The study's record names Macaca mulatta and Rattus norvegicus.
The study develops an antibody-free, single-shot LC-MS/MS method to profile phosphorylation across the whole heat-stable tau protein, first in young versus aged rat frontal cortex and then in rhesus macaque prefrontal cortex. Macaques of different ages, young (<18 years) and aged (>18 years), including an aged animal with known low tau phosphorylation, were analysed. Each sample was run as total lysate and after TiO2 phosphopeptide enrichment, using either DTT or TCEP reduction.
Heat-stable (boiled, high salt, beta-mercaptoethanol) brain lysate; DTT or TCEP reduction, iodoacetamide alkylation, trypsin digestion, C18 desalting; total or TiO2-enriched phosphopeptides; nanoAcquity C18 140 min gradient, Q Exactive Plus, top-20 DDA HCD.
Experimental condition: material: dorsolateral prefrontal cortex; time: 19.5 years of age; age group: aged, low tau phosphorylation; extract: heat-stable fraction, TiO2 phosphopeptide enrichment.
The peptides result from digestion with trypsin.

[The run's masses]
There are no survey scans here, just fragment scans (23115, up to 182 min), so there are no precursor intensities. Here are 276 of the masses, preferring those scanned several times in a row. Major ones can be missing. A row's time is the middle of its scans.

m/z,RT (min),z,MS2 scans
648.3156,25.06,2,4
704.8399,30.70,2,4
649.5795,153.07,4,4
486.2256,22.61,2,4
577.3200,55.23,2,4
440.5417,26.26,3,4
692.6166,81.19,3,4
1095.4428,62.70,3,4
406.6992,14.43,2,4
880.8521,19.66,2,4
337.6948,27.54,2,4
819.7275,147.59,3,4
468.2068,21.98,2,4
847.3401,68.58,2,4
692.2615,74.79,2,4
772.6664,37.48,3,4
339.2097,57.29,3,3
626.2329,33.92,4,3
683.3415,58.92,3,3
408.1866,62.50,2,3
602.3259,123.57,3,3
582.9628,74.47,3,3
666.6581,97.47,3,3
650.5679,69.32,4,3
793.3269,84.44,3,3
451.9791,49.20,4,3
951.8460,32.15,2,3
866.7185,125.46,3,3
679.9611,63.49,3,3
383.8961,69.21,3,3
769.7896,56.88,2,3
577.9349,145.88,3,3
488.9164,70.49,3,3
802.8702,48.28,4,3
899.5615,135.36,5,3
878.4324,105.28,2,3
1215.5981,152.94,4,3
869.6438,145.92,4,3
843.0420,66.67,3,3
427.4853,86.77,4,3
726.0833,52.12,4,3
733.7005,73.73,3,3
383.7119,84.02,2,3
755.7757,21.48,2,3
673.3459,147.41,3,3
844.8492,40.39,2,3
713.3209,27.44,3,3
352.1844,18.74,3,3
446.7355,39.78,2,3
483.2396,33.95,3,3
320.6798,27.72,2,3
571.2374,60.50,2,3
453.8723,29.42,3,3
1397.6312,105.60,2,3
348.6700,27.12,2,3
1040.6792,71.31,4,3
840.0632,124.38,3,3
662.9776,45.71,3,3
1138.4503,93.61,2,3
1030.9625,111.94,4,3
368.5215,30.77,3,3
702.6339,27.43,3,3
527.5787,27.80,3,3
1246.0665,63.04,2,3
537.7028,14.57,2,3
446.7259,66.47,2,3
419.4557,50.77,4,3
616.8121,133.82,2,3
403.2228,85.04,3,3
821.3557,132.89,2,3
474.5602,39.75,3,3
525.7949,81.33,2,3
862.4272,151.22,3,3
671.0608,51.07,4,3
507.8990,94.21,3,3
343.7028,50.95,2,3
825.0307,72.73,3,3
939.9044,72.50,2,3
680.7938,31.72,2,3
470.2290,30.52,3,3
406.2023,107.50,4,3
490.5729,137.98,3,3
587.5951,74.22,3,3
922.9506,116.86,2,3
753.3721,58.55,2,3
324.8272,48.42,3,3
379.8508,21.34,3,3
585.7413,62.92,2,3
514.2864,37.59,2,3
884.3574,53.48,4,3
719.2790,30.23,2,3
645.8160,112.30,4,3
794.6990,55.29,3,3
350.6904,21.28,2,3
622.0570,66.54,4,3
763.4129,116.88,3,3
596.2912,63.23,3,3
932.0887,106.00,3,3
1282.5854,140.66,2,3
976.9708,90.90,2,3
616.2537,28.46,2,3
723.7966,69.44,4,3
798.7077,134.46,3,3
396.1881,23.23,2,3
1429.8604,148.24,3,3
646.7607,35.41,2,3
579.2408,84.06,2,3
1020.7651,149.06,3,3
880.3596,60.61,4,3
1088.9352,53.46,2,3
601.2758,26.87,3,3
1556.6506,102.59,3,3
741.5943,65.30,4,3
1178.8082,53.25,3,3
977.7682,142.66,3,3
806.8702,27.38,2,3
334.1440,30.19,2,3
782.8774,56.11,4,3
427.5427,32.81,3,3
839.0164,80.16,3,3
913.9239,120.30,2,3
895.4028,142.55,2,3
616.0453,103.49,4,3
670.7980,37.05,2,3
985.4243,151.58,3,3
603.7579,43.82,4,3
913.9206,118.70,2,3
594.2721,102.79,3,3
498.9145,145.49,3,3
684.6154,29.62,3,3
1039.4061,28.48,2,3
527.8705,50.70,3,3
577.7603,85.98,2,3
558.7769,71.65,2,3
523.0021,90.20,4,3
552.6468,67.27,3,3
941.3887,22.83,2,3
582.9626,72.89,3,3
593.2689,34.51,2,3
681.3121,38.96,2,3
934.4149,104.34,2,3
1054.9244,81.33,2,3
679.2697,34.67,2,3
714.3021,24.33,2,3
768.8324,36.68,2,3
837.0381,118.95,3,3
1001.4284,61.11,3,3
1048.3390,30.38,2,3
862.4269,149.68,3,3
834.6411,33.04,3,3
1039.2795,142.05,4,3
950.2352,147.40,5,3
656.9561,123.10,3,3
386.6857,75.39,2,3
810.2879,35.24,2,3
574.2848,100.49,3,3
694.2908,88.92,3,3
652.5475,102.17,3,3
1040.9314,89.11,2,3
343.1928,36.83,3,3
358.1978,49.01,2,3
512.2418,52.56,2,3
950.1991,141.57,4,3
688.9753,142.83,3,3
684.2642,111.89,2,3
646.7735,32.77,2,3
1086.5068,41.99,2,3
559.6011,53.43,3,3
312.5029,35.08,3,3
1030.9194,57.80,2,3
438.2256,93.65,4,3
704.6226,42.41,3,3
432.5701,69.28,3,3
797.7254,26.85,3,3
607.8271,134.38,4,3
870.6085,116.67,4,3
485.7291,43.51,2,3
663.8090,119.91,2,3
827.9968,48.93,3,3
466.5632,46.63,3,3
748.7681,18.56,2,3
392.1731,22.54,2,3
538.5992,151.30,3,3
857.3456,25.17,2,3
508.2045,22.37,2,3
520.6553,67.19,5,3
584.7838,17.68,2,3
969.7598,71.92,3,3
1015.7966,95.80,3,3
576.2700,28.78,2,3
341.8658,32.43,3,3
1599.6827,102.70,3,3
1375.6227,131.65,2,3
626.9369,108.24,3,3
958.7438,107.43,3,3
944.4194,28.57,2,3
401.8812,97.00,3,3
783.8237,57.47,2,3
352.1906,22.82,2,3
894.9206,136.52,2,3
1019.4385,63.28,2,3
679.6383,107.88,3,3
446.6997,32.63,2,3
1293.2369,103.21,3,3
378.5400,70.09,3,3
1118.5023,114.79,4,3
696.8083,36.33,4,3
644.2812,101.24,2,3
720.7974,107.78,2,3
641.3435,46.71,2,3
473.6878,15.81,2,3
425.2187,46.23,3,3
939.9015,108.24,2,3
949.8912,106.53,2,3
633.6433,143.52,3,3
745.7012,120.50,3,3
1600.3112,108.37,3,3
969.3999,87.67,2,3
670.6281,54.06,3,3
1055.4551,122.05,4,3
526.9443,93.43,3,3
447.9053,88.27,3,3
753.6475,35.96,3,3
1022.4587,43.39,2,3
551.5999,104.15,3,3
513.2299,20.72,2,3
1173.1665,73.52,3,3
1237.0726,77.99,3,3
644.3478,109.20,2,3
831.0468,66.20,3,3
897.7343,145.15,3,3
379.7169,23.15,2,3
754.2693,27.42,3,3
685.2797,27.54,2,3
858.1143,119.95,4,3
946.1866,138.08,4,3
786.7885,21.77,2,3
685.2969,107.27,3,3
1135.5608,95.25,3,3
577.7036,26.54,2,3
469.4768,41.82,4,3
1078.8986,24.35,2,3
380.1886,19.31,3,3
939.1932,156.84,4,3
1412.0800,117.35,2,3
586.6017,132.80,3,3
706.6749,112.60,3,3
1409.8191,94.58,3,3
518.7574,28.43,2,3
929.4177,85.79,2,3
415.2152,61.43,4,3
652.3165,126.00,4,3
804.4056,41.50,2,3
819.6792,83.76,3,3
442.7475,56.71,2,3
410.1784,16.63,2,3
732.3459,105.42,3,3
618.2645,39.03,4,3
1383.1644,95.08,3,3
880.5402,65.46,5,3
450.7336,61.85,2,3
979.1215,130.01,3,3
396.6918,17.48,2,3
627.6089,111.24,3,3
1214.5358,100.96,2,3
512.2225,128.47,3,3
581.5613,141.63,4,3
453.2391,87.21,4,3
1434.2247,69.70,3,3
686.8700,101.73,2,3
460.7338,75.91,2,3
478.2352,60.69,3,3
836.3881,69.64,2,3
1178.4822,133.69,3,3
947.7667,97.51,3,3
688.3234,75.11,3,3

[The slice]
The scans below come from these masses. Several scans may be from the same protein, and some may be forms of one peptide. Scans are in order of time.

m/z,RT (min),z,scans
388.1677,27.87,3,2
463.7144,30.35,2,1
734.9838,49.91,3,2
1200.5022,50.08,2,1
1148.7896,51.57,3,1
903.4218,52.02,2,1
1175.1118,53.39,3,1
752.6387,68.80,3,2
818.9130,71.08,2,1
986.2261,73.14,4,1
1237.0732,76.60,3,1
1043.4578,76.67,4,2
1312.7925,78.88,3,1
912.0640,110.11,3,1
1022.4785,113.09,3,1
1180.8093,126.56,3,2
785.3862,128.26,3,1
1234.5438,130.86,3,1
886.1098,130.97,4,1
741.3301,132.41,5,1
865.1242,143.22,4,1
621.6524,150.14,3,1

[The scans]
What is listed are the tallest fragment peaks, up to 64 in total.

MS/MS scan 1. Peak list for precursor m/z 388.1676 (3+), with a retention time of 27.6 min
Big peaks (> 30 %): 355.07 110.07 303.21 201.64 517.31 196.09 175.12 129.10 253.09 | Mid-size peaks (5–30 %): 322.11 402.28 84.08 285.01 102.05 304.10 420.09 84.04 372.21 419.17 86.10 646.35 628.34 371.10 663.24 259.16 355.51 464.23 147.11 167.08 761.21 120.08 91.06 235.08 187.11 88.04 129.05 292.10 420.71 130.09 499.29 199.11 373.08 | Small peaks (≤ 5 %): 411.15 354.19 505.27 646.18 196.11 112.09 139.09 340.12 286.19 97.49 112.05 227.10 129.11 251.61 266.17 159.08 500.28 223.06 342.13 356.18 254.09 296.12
Assigned peaks:
175.12  y1
303.21  y2
402.28  y3
201.64  y3(2+)
517.31  y4
259.16  y4(2+)
646.35  y5
372.21  y6(2+)
253.09  b2
420.09  b3
646.18  b5
761.21  b6
286.19  y2-NH3
499.29  y4-H2O
500.28  y4-NH3
628.34  y5-H2O
464.23  y8-H3PO4(2+)
235.08  b2-H2O
322.11  b3-H3PO4
419.17  b4-H3PO4
663.24  b6-H3PO4
355.51  precursor-H3PO4(3+)
199.11  int(PE-CO)
227.10  int(PE)
342.13  int(PED)
84.04  imm. E-H2O
84.08  imm. K-NH3
88.04  imm. D
102.05  imm. E
110.07  imm. H
112.09  imm. R-NH3
129.11  imm. R
Peptide: HDS(+79.97)PEDVKR (confidence 0.99)
Source protein: Stress-induced-phosphoprotein 1 (STIP1, H9FP55)

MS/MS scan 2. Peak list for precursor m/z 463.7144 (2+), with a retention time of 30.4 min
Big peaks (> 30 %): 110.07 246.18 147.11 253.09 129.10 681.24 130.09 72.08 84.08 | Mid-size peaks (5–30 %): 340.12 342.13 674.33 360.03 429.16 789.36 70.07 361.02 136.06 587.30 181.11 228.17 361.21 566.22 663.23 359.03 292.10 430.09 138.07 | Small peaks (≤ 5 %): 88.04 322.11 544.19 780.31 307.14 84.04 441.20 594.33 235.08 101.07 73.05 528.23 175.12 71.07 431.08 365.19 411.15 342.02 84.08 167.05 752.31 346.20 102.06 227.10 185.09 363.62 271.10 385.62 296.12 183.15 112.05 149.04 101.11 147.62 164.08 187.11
Assigned peaks:
147.11  y1
246.18  y2
361.21  y3
587.30  y5
674.33  y6
789.36  y7
253.09  b2
340.12  b3
566.22  b5
681.24  b6
780.31  b7
129.10  y1-H2O
130.09  y1-NH3
228.17  y2-H2O
235.08  b2-H2O
322.11  b3-H2O
663.23  b6-H2O
752.31  a7
185.09  int(SP)
227.10  int(PE)
342.13  int(PED)
429.16  int(DSPE)
441.20  int(PEDV)
70.07  imm. P
72.08  imm. V
84.04  imm. E-H2O
84.08  imm. K-NH3
88.04  imm. D
101.11  imm. K
102.06  imm. E
110.07  imm. H
Peptide: HDSPEDVK (confidence 0.99)
Source protein: Stress-induced-phosphoprotein 1 (STIP1, H9FP55)

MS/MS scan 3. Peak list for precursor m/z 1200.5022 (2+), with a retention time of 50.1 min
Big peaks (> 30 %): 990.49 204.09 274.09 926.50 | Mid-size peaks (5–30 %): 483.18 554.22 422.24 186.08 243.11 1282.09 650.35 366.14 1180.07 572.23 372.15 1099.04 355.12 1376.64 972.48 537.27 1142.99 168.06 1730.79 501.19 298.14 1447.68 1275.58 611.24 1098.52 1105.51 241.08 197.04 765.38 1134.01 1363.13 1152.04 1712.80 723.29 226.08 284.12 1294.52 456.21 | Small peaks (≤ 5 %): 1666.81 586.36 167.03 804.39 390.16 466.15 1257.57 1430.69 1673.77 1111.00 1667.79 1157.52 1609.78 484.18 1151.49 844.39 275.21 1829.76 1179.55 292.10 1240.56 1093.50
Assigned peaks:
275.21  y2
422.24  y3
537.27  y4
650.35  y5
765.38  y6
990.49  y8
1105.51  y9
501.19  b4
572.23  b5
586.36  y5-CH4SO
926.50  y8-CH4SO
972.48  y8-H2O
1275.58  y11-H3PO4
1376.64  y12-H3PO4
1447.68  y13-H3PO4
1673.77  y15-H3PO4
1730.79  y16-H3PO4
241.08  b2-H2O
355.12  b3-H2O
483.18  b4-H2O
554.22  b5-H2O
611.24  b6-H2O
243.11  int(NQ)
284.12  int(GPE)
298.14  int(PEA)
372.15  int(ENQ)
Peptide: EENQAGPEATTS(+79.97)DPQDLDM(+15.99)KK (confidence 0.70); alternatively EENQAGPEATT(+79.97)SDPQDLDM(+15.99)KK (confidence 0.20); alternatively EENQAGPEAT(+79.97)TSDPQDLDM(+15.99)KK (confidence 0.05)
Same sequence; the site is what is uncertain.
Source protein: Paralemmin-1 (PALM, A0A1D5QN16)

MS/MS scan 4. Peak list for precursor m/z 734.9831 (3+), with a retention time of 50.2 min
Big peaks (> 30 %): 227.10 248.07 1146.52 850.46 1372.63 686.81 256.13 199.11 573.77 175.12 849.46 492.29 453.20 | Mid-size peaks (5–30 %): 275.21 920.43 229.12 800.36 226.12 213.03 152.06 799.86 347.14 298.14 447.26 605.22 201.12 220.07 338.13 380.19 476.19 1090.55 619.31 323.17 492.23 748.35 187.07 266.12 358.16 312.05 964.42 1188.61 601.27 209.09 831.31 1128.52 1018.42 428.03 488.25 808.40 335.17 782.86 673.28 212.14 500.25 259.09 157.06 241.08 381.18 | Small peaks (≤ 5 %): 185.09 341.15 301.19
Assigned peaks:
275.21  y2
447.26  y4
619.31  y6
748.35  y7
920.43  y9
1146.52  y11
573.77  y11(2+)
1372.63  y13
686.81  y13(2+)
799.86  y15(2+)
248.07  b2
347.14  b3
605.22  b5
831.31  b7
1128.52  y11-H2O
220.07  a2
298.14  int(PEA)
358.16  int(VEE)
453.20  int(EPEP)
800.36  y15(2+)+i
Peptide: SC(+57.02)VEEPEPEPEATEGDGDKK (confidence 0.99)
Source protein: Heparin binding growth factor (HDGF, H9EWD6)

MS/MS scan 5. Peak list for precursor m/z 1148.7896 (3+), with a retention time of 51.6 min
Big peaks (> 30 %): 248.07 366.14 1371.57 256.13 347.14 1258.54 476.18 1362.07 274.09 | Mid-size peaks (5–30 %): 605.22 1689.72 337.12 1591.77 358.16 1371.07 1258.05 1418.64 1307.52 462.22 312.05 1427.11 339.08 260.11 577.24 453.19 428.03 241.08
Assigned peaks:
462.22  y4
577.24  y5
1307.52  y25(2+)
248.07  b2
347.14  b3
476.18  b4
605.22  b5
1418.64  y14-H2O
1258.54  y25-H3PO4(2+)
1371.57  y27-H3PO4(2+)
260.11  int(C(+57.02)V)
358.16  int(VEE)
453.19  int(EPEP)
Peptide: SC(+57.02)VEEPEPEPEAT(+79.97)EGDGDKKGN(+0.98)AEGSSDEEGK (confidence 0.25); alternatively SC(+57.02)VEEPEPEPEATEGDGDKKGNAEGS(+79.97)SDEEGK via the M+1 peak (confidence 0.15); alternatively SC(+57.02)VEEPEPEPEATEGDGDKKGNAEGSS(+79.97)DEEGK via the M+1 peak (confidence 0.15)
Source protein: Heparin binding growth factor (HDGF, H9EWD6), if the peptide is right

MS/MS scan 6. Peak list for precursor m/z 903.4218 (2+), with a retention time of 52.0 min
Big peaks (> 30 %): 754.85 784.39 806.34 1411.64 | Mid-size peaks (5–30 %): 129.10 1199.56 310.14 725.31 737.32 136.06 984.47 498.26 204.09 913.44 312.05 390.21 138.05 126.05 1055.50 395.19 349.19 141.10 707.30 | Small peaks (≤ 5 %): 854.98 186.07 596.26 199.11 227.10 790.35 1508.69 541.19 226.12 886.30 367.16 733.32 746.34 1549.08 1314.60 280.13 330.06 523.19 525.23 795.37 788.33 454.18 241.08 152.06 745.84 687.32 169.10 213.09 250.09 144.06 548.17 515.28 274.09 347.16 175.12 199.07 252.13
Assigned peaks:
175.12  y1
390.21  y4
784.39  y8
913.44  y9
984.47  y10
1055.50  y11
1199.56  y13
1314.60  y14
1411.64  y15
1508.69  y16
754.85  y16(2+)
790.35  y17(2+)
227.10  b2
395.19  b4
745.84  y16-H2O(2+)
746.34  y16-NH3(2+)
280.13  b3-H2O
733.32  b8-H2O
199.11  a2
141.10  int(PA-CO)
169.10  int(PA)
213.09  int(PN(+0.98))
310.14  int(PPN(+0.98))
367.16  int(PPN(+0.98)G)
525.23  int(PPN(+0.98)GSA)
Peptide: EPAPPN(+0.98)GSAAEPPAEAGSR (confidence 0.99)
Source protein: Paralemmin-1 (PALM, A0A1D5QN16)

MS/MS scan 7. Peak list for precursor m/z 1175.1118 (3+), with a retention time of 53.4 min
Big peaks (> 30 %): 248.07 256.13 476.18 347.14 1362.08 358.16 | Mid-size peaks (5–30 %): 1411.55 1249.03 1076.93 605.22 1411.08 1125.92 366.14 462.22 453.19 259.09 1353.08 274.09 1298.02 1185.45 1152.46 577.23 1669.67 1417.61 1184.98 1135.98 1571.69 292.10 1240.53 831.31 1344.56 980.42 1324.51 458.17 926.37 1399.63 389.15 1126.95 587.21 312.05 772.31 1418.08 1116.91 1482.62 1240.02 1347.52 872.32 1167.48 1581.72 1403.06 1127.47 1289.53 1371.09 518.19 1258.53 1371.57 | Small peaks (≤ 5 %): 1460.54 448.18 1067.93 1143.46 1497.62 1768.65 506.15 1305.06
Compared with scan 4, the neutral mass is about 1320.39 Da heavier. The peaks in common include scan 4's b2, b3, b5 and b7.
Assigned peaks:
462.22  y4
1185.45  y22(2+)
1411.55  y26(2+)
248.07  b2
347.14  b3
476.18  b4
605.22  b5
831.31  b7
1497.62  y14-H3PO4
1669.67  y16-H3PO4
1184.98  y23-H3PO4(2+)
1411.08  y27-H3PO4(2+)
458.17  b4-H2O
587.21  b5-H2O
1298.02  b25-H2O(2+)
448.18  a4
358.16  int(VEE)
389.15  int(C(+57.02)VE)
453.19  int(EPEP)
518.19  int(C(+57.02)VEE)
Peptide: SC(+57.02)VEEPEPEPEATEGDGDKKGNAEGS(+79.97)S(+79.97)DEEGK (confidence 0.90)
Source protein: Heparin binding growth factor (HDGF, H9EWD6)

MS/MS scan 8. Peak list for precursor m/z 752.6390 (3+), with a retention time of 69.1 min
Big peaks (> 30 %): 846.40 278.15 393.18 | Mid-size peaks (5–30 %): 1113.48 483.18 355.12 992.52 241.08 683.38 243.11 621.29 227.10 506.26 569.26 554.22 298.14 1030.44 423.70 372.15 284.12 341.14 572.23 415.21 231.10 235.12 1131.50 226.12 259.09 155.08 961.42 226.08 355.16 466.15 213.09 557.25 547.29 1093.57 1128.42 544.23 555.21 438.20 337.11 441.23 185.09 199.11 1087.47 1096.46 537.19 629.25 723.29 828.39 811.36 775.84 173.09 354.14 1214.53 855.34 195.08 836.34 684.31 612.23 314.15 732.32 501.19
Assigned peaks:
278.15  y2
393.18  y3
506.26  y4
621.29  y5
846.40  y7
423.70  y7(2+)
961.42  y8
1128.42  y9
259.09  b2
501.19  b4
572.23  b5
629.25  b6
855.34  b8
732.32  y6-NH3
828.39  y7-H2O
1030.44  y9-H3PO4
1131.50  y10-H3PO4
241.08  b2-H2O
355.12  b3-H2O
483.18  b4-H2O
554.22  b5-H2O
555.21  b5-NH3
231.10  a2
544.23  a5
155.08  int(GP)
173.09  int(AT)
185.09  int(DP-CO)
199.11  int(PE-CO)
213.09  int(DP)
226.12  int(PQ)
227.10  int(PE)
243.11  int(NQ)
284.12  int(GPE)
298.14  int(PEA)
314.15  int(NQA)
341.14  int(DPQ)
354.14  int(ENQ-H2O)
355.16  int(AGPE)
372.15  int(ENQ)
569.26  int(PQDLD)
Peptide: EENQAGPEATTS(+79.97)DPQDLDMK (confidence 0.98)
Source protein: Paralemmin-1 (PALM, A0A1D5QN16)

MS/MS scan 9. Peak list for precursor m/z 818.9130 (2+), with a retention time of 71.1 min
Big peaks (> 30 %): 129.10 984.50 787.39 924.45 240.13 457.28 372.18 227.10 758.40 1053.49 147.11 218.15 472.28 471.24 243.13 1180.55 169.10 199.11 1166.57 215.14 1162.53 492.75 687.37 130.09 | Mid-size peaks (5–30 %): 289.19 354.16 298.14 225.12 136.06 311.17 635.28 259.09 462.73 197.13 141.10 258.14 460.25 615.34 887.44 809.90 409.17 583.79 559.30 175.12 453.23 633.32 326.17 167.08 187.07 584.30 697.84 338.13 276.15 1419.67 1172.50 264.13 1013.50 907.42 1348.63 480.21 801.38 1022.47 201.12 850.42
Assigned peaks:
147.11  y1
218.15  y2
289.19  y3
457.28  y5
615.34  y7
787.39  y9
924.45  y10
462.73  y10(2+)
1053.49  y11
1166.57  y12
583.79  y12(2+)
633.32  y13(2+)
697.84  y14(2+)
243.13  b2
372.18  b3
471.24  b4
850.42  b7
1022.47  b9
1180.55  b11
1348.63  b13
1419.67  b14
129.10  y1-H2O
130.09  y1-NH3
201.12  y2-NH3
907.42  y10-NH3
225.12  b2-H2O
354.16  b3-H2O
453.23  b4-H2O
1162.53  b11-H2O
215.14  a2
809.90  precursor-H2O(2+)
141.10  int(AP-CO)
169.10  int(AP)
240.13  int(APA)
311.17  int(APAA)
Peptide: EIEVLEHGDSAPAAAK (confidence 0.99)
Source protein: Paralemmin-1 (PALM, A0A1D5QN16)

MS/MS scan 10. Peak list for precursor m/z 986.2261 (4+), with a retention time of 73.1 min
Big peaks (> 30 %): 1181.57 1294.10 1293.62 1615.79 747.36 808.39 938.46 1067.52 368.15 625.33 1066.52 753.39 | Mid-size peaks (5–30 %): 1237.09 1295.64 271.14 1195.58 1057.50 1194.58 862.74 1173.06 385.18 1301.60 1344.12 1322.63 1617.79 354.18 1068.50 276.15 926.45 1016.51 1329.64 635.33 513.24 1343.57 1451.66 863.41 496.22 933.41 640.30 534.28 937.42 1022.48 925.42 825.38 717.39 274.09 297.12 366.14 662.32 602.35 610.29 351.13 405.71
Assigned peaks:
534.28  y5
635.33  y6
926.45  y8
1057.50  y9
1293.62  y11
1615.79  y14
808.39  y14(2+)
1181.57  y20(2+)
625.33  b6
753.39  b7
938.46  b9
1066.52  b10
1194.58  b11
1322.63  b12
1173.06  y20-NH3(2+)
1237.09  y21-NH3(2+)
354.18  int(QQP)
385.18  int(QQQ)
513.24  int(QQQQ)
610.29  int(PQQQQ)
640.30  int(PQGTQQ)
1067.52  b10+i
1195.58  b11+i
Peptide: IPQGTQQGQQQQQQPQQQQHPPQHVMQYTNTATK via the M+2 peak (confidence 0.70); alternatively IPQGTQQGQQQQQ(+0.98)QPQQQQHPPQHVMQYTNTATK via the M+1 peak (confidence 0.05); alternatively IPQGTQQGQQQQQQ(+0.98)PQQQQHPPQHVMQYTNTATK via the M+1 peak (confidence 0.05); alternatively IPQGTQQGQQQQ(+0.98)QQPQQQQHPPQHVMQYTNTATK via the M+1 peak (confidence 0.05)
A deamidated peptide is hard to tell from a heavier isotope of the unmodified one.
Source protein: Transcription factor 20 (TCF20, A0A5F7ZMJ1)

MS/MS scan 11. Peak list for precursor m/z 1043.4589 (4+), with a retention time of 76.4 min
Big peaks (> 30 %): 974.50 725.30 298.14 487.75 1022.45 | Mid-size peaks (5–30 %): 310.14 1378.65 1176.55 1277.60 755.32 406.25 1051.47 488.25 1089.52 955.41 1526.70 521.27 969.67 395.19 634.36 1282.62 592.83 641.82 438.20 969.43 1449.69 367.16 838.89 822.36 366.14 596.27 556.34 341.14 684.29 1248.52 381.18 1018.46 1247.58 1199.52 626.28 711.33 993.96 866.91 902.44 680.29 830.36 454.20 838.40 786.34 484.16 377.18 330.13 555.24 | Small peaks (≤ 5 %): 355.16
Assigned peaks:
406.25  y3
521.27  y4
634.36  y5
974.50  y8
487.75  y8(2+)
1089.52  y9
1176.55  y10
1277.60  y11
1378.65  y12
1449.69  y13
838.40  y15(2+)
866.91  y16(2+)
298.14  b3
395.19  b4
1248.52  b25(2+)
377.18  b4-H2O
1199.52  b25-H3PO4(2+)
310.14  int(PPN(+0.98))
341.14  int(DPQ)
355.16  int(AGPE)
367.16  int(PPN(+0.98)G)
381.18  int(APPN(+0.98))
838.89  y15(2+)+i
Peptide: EPAPPN(+0.98)GS(+79.97)AAEPPAEAGSREENQAGPEATTSDPQDLDMKK (confidence 0.75)
Source protein: Paralemmin-1 (PALM, A0A1D5QN16), if the peptide is right

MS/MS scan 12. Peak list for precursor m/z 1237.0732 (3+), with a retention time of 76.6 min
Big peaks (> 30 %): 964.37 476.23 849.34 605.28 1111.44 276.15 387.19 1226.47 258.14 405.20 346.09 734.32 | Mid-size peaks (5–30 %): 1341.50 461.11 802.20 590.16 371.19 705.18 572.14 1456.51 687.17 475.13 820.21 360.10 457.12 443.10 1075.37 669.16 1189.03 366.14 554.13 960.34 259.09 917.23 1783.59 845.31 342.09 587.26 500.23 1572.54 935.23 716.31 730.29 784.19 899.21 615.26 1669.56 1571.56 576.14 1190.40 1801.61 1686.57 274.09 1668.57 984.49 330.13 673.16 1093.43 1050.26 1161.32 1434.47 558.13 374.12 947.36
Assigned peaks:
276.15  y2
405.20  y3
476.23  y4
605.28  y5
734.32  y6
849.34  y7
964.37  y8
1111.44  y9
1226.47  y10
1341.50  y11
1456.51  y12
1571.56  y13
1686.57  y14
1801.61  y15
371.19  b4
500.23  b5
615.26  b6
730.29  b7
845.31  b8
960.34  b9
1075.37  b10
1190.40  b11
1434.47  b13
258.14  y2-H2O
387.19  y3-H2O
587.26  y5-H2O
716.31  y6-H2O
947.36  y8-NH3
1093.43  y9-H2O
1668.57  y14-H2O
1669.56  y14-NH3
1783.59  y15-H2O
259.09  int(EE)
330.13  int(EEA)
342.09  int(DED-H2O)
346.09  int(DDD)
360.10  int(DED)
374.12  int(DEE)
461.11  int(DDDD)
475.13  int(DEDD)
Peptide: LAADEDDDDDDEDDDDEDDDDDDFDDEEAEEK (confidence 0.99)
Source protein: Nucleophosmin (NPM1, F7AWJ2)

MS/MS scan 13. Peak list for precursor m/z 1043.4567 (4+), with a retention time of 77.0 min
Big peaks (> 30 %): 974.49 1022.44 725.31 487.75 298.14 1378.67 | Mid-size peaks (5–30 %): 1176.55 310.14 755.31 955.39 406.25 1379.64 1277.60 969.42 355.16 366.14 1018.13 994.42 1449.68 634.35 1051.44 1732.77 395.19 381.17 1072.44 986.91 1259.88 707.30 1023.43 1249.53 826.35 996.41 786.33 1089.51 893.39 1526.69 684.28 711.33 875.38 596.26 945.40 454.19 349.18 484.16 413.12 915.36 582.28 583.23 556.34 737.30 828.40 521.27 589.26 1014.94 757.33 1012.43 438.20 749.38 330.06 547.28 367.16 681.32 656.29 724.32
Assigned peaks:
406.25  y3
521.27  y4
634.35  y5
749.38  y6
974.49  y8
487.75  y8(2+)
1089.51  y9
1176.55  y10
1277.60  y11
1378.67  y12
1449.68  y13
1732.77  y16
298.14  b3
395.19  b4
893.39  b10
1022.44  b11
681.32  y12-NH3(2+)
1014.94  y19-NH3(2+)
589.26  b6-H2O
875.38  b10-H2O
1526.69  b17-H2O
310.14  int(PPN(+0.98))
355.16  int(AGPE)
381.17  int(APPN(+0.98))
454.19  int(PPN(+0.98)GS)
Peptide: EPAPPN(+0.98)GSAAEPPAEAGS(+79.97)REENQAGPEATTSDPQDLDMKK (confidence 0.90)
Source protein: Paralemmin-1 (PALM, A0A1D5QN16)

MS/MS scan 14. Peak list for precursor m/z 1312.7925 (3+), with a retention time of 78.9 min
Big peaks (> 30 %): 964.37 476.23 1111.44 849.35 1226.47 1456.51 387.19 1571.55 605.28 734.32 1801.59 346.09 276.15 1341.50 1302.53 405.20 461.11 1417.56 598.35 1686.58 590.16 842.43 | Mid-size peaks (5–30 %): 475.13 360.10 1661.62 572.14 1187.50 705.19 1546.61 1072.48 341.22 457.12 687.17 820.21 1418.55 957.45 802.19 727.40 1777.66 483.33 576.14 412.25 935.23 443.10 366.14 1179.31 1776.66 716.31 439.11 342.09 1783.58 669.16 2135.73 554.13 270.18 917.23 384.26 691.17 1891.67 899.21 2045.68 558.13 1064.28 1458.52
Compared with scan 12, the neutral mass is about 227.16 Da heavier. Shared peaks include scan 12's y8, y9, y10, y11, y12, y13, y14 and y15. Moved by the same mass: scan 12's b4 to 598.35 (b6 here), b5 to 727.40 (b7 here), b6 to 842.43 (b8 here), b7 to 957.45 (b9 here), b8 to 1072.48 (b10 here).
Assigned peaks:
276.15  y2
405.20  y3
476.23  y4
605.28  y5
734.32  y6
849.35  y7
964.37  y8
1111.44  y9
1226.47  y10
1341.50  y11
1456.51  y12
1571.55  y13
1686.58  y14
1801.59  y15
2045.68  y17
483.33  b5
598.35  b6
727.40  b7
842.43  b8
957.45  b9
1072.48  b10
1187.50  b11
1302.53  b12
1417.56  b13
1546.61  b14
1661.62  b15
1776.66  b16
1891.67  b17
2135.73  b19
387.19  y3-H2O
716.31  y6-H2O
1783.58  y15-H2O
342.09  int(DED-H2O)
346.09  int(DDD)
360.10  int(DED)
384.26  int(KLAA)
461.11  int(DDDD)
475.13  int(DEDD)
1777.66  b16+i
Peptide: VKLAADEDDDDDDEDDDDEDDDDDDFDDEEAEEK (confidence 0.99)
Source protein: Nucleophosmin (NPM1, F7AWJ2)

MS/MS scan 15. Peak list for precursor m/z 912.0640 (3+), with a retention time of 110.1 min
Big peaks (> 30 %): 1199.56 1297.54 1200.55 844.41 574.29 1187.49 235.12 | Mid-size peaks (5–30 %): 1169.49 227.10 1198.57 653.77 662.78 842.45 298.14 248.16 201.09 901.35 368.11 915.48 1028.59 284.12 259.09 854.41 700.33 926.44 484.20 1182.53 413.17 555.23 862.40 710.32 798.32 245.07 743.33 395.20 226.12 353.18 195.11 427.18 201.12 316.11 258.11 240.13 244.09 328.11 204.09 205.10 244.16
Assigned peaks:
574.29  y5
798.32  y7
1297.54  y12
235.12  b2
1187.49  b10
662.78  b11(2+)
700.33  y7-H3PO4
1199.56  y12-H3PO4
1169.49  b10-H2O
653.77  b11-H2O(2+)
710.32  b12-H2O(2+)
201.09  int(AE)
201.12  int(SL)
226.12  int(PQ)
227.10  int(EP)
259.09  int(EE)
298.14  int(PAE)
427.18  int(PAEE)
Peptide: HPAEEPEYAYHIPSSLDGS(+79.97)PQSSR (confidence 0.85)
Source protein: Adhesion G protein-coupled receptor A1 (ADGRA1, A0A5F8AGH8)

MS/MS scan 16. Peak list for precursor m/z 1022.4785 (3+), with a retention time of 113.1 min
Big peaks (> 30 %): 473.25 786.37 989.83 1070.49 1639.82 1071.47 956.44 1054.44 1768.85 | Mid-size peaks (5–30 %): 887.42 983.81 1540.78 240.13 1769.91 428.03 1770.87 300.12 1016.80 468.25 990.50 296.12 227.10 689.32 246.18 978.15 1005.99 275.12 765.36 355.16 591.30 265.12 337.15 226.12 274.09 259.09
Assigned peaks:
473.25  y5
689.32  y7
786.37  y8
887.42  y9
1054.44  y10
1540.78  b14
1639.82  b15
1768.85  b16
956.44  y10-H3PO4
1071.47  y11-H3PO4
1005.99  y19-H3PO4(2+)
355.16  b4-H2O
468.25  b5-H2O
989.83  precursor-H3PO4(3+)
1016.80  precursor-NH3(3+)
227.10  int(EP)
Peptide: EAATLEGERPLLMEVEKN(+0.98)S(+79.97)TPSEPGSGR (confidence 0.50); alternatively EAATLEGERPLLMEVEKNS(+79.97)TPSEPGSGR via the M+1 peak (confidence 0.35)
A deamidated peptide is hard to tell from a heavier isotope of the unmodified one.
Source protein: Heparin binding growth factor (HDGF, H9EWD6)

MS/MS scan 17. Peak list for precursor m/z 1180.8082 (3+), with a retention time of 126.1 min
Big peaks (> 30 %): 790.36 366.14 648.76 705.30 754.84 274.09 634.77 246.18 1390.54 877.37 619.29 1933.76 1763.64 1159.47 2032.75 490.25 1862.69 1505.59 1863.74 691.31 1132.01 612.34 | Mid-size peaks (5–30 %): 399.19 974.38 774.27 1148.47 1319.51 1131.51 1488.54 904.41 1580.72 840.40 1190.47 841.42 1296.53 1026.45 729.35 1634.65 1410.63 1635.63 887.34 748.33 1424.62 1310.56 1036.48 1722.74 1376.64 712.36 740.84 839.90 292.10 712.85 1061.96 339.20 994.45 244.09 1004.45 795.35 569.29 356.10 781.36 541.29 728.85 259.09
Assigned peaks:
246.18  y2
490.25  y4
619.29  y5
748.33  y6
877.37  y7
1488.54  y12
1580.72  b15
840.40  b16(2+)
974.38  y8-H2O
1190.47  y10-H3PO4
1319.51  y11-H3PO4
1390.54  y12-H3PO4
1505.59  y13-H3PO4
1634.65  y14-H3PO4
1763.64  y15-H3PO4
1933.76  y17-H3PO4
790.36  b8-H3PO4
Peptide: C(+57.02)GS(+79.97)GPVHISGQHLVAVEEDAES(+79.97)EDEEEEDVK (confidence 0.80); alternatively C(+57.02)GSGPVHIS(+79.97)GQHLVAVEEDAES(+79.97)EDEEEEDVK (confidence 0.05)
Same sequence; the site is what is uncertain.
Source protein: Nucleophosmin (NPM1, F7AWJ2)

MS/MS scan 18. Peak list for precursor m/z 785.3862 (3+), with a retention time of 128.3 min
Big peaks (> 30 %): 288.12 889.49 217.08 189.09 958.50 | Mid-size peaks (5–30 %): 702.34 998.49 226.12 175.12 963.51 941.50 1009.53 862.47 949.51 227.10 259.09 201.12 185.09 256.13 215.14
Assigned peaks:
175.12  y1
889.49  y7
998.49  y18(2+)
217.08  b2
288.12  b3
958.50  y8-H3PO4
949.51  y18-H3PO4(2+)
189.09  a2
201.12  int(SL)
256.13  int(PAS)
Peptide: SEAAPASLEGGSLKS(+79.97)PPPFLYR (confidence 0.85)
Source protein: Protein phosphatase Slingshot homolog 1 (SSH1, F6UVG3)

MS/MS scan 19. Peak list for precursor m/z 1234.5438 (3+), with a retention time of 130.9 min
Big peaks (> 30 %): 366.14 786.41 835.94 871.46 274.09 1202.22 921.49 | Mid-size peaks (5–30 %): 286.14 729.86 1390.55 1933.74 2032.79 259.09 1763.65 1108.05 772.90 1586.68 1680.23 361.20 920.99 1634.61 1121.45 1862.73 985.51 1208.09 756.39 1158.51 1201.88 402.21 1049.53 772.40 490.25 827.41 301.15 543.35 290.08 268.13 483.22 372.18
Assigned peaks:
361.20  y3
490.25  y4
1121.45  y9
402.21  b3
729.86  b14(2+)
786.41  b15(2+)
835.94  b16(2+)
871.46  b17(2+)
920.99  b18(2+)
985.51  b19(2+)
301.15  y5-H2O(2+)
1390.55  y12-H3PO4
1634.61  y14-H3PO4
1763.65  y15-H3PO4
1862.73  y16-H3PO4
1933.74  y17-H3PO4
1201.88  precursor-H3PO4(3+)
259.09  int(EE)
1202.22  precursor-H3PO4(3+)+i
Peptide: LKC(+57.02)GSGPVHISGQHLVAVEEDAES(+79.97)EDEEEEDVK (confidence 0.90)
Source protein: Nucleophosmin (NPM1, F7AWJ2)

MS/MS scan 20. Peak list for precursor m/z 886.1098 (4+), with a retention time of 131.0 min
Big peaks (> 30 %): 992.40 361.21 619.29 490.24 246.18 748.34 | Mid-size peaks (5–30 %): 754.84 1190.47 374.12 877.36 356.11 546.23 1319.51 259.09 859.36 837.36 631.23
Assigned peaks:
246.18  y2
361.21  y3
490.24  y4
619.29  y5
748.34  y6
877.36  y7
992.40  y8
859.36  y7-H2O
1190.47  y10-H3PO4
1319.51  y11-H3PO4
259.09  int(EE)
356.11  int(EED-H2O)
374.12  int(EED)
Peptide: C(+57.02)GSGPVHIS(+79.97)GQHLVAVEEDAES(+79.97)EDEEEEDVK via the M+1 peak (confidence 0.40); alternatively C(+57.02)GS(+79.97)GPVHISGQHLVAVEEDAES(+79.97)EDEEEEDVK via the M+1 peak (confidence 0.35); alternatively C(+57.02)GS(+79.97)GPVHIS(+79.97)GQHLVAVEEDAESEDEEEEDVK via the M+1 peak (confidence 0.15)
Same sequence; the site is what is uncertain.
Source protein: Nucleophosmin (NPM1, F7AWJ2)

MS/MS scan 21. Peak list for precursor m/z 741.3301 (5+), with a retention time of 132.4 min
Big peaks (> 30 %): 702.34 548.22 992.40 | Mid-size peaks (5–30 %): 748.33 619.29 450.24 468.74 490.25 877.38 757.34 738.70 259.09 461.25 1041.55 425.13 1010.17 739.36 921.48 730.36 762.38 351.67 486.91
Assigned peaks:
490.25  y4
619.29  y5
748.33  y6
877.38  y7
992.40  y8
468.74  b9(2+)
Peptide: LKC(+57.02)GSGPVHIS(+79.97)GQHLVAVEEDAESEDEEEEDVK via the M+1 peak (confidence 0.30); alternatively LKC(+57.02)GSGPVHISGQHLVAVEEDAES(+79.97)EDEEEEDVK via the M+1 peak (confidence 0.20); alternatively LKC(+57.02)GS(+79.97)GPVHISGQHLVAVEEDAESEDEEEEDVK via the M+1 peak (confidence 0.10)
Same sequence; the site is what is uncertain.
Source protein: Nucleophosmin (NPM1, F7AWJ2), if the peptide is right

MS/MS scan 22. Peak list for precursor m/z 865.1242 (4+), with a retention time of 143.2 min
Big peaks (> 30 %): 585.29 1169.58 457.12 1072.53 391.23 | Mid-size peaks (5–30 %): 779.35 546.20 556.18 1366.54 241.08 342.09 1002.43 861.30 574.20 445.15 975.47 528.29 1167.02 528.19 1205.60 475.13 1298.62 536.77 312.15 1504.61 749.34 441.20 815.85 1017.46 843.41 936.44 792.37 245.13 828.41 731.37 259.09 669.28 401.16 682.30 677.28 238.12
Assigned peaks:
391.23  y3
528.29  y4
828.41  y6
975.47  y7
1072.53  y8
536.77  y8(2+)
1169.58  y9
585.29  y9(2+)
1298.62  y10
475.13  b4
574.20  b5
342.09  b3-H2O
457.12  b4-H2O
546.20  a5
241.08  int(EE-H2O)
245.13  int(PF)
259.09  int(EE)
445.15  int(DDDV)
779.35  int(PPFYHH)
Peptide: EDDDVIVNKPHVS(+79.97)DEEEEEPPFYHHPFK (confidence 0.90)
Source protein: SON DNA and RNA binding protein (SON, A0A5F7ZLX6)

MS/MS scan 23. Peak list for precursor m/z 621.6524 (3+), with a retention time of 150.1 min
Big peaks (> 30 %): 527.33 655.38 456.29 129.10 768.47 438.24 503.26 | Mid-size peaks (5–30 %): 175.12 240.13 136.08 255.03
Assigned peaks:
175.12  y1
456.29  y4
527.33  y5
655.38  y6
768.47  y7
255.03  b2
240.13  int(APA)
Peptide: SS(+79.97)PPVAFTEVLQAPAIR (confidence 0.70); alternatively S(+79.97)SPPVAFTEVLQAPAIR (confidence 0.15); alternatively SSPPVAFT(+79.97)EVLQAPAIR (confidence 0.05)
Same sequence; the site is what is uncertain.
Source protein: Protein phosphatase 1 regulatory subunit 3F (PPP1R3F, A0A5F8ARD5)

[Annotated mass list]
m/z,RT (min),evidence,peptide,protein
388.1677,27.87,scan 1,HDS(+79.97)PEDVKR,STIP1
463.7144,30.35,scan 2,HDSPEDVK,STIP1
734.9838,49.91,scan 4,SC(+57.02)VEEPEPEPEATEGDGDKK,HDGF
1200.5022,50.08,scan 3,EENQAGPEATTS(+79.97)DPQDLDM(+15.99)KK (site uncertain),PALM
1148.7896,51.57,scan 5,SC(+57.02)VEEPEPEPEAT(+79.97)EGDGDKKGN(+0.98)AEGSSDEEGK (only a guess),"HDGF, if the peptide is right"
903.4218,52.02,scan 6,EPAPPN(+0.98)GSAAEPPAEAGSR,PALM
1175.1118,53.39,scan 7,SC(+57.02)VEEPEPEPEATEGDGDKKGNAEGS(+79.97)S(+79.97)DEEGK,HDGF
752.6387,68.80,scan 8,EENQAGPEATTS(+79.97)DPQDLDMK,PALM
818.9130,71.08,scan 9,EIEVLEHGDSAPAAAK,PALM
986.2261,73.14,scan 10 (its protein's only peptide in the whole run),IPQGTQQGQQQQQQPQQQQHPPQHVMQYTNTATK via the M+2 peak (uncertain),TCF20 (rests on one peptide)
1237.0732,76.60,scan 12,LAADEDDDDDDEDDDDEDDDDDDFDDEEAEEK,NPM1
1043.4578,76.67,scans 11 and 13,EPAPPN(+0.98)GSAAEPPAEAGS(+79.97)REENQAGPEATTSDPQDLDMKK,PALM
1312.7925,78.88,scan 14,VKLAADEDDDDDDEDDDDEDDDDDDFDDEEAEEK,NPM1
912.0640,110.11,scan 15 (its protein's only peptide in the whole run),HPAEEPEYAYHIPSSLDGS(+79.97)PQSSR,ADGRA1 (rests on one peptide)
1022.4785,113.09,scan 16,EAATLEGERPLLMEVEKN(+0.98)S(+79.97)TPSEPGSGR (uncertain),HDGF
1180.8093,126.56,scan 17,C(+57.02)GS(+79.97)GPVHISGQHLVAVEEDAES(+79.97)EDEEEEDVK (site uncertain),NPM1
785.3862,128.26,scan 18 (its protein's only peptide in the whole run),SEAAPASLEGGSLKS(+79.97)PPPFLYR,SSH1 (rests on one peptide)
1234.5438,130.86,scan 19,LKC(+57.02)GSGPVHISGQHLVAVEEDAES(+79.97)EDEEEEDVK,NPM1
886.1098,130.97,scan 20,C(+57.02)GSGPVHIS(+79.97)GQHLVAVEEDAES(+79.97)EDEEEEDVK via the M+1 peak (site uncertain),NPM1
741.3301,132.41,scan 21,LKC(+57.02)GSGPVHIS(+79.97)GQHLVAVEEDAESEDEEEEDVK via the M+1 peak (only a guess),"NPM1, if the peptide is right"
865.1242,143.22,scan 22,EDDDVIVNKPHVS(+79.97)DEEEEEPPFYHHPFK,SON
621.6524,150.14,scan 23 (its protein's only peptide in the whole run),SS(+79.97)PPVAFTEVLQAPAIR (site uncertain),PPP1R3F (rests on one peptide)

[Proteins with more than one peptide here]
- Scans 1 and 2: 2 peptides of Stress-induced-phosphoprotein 1 (STIP1, H9FP55). These scans cover residues 479-487 of its 543 residues.
- Scans 3, 6, 8, 9 and 13: 5 peptides of Paralemmin-1 (PALM, A0A1D5QN16). These scans cover residues 94-109 and 339-378 of its 387 residues. Scan 11 may belong here too.
- Scans 4, 7 and 16: 3 peptides of Heparin binding growth factor (HDGF, H9EWD6). These scans cover residues 107-138 and 181-208 of its 240 residues. Scan 5 may belong here too.
- Scans 12, 14, 17, 19 and 20: 4 peptides of Nucleophosmin (NPM1, F7AWJ2). These scans cover residues 102-134 and 156-189 of its 294 residues. Scan 21 may belong here too.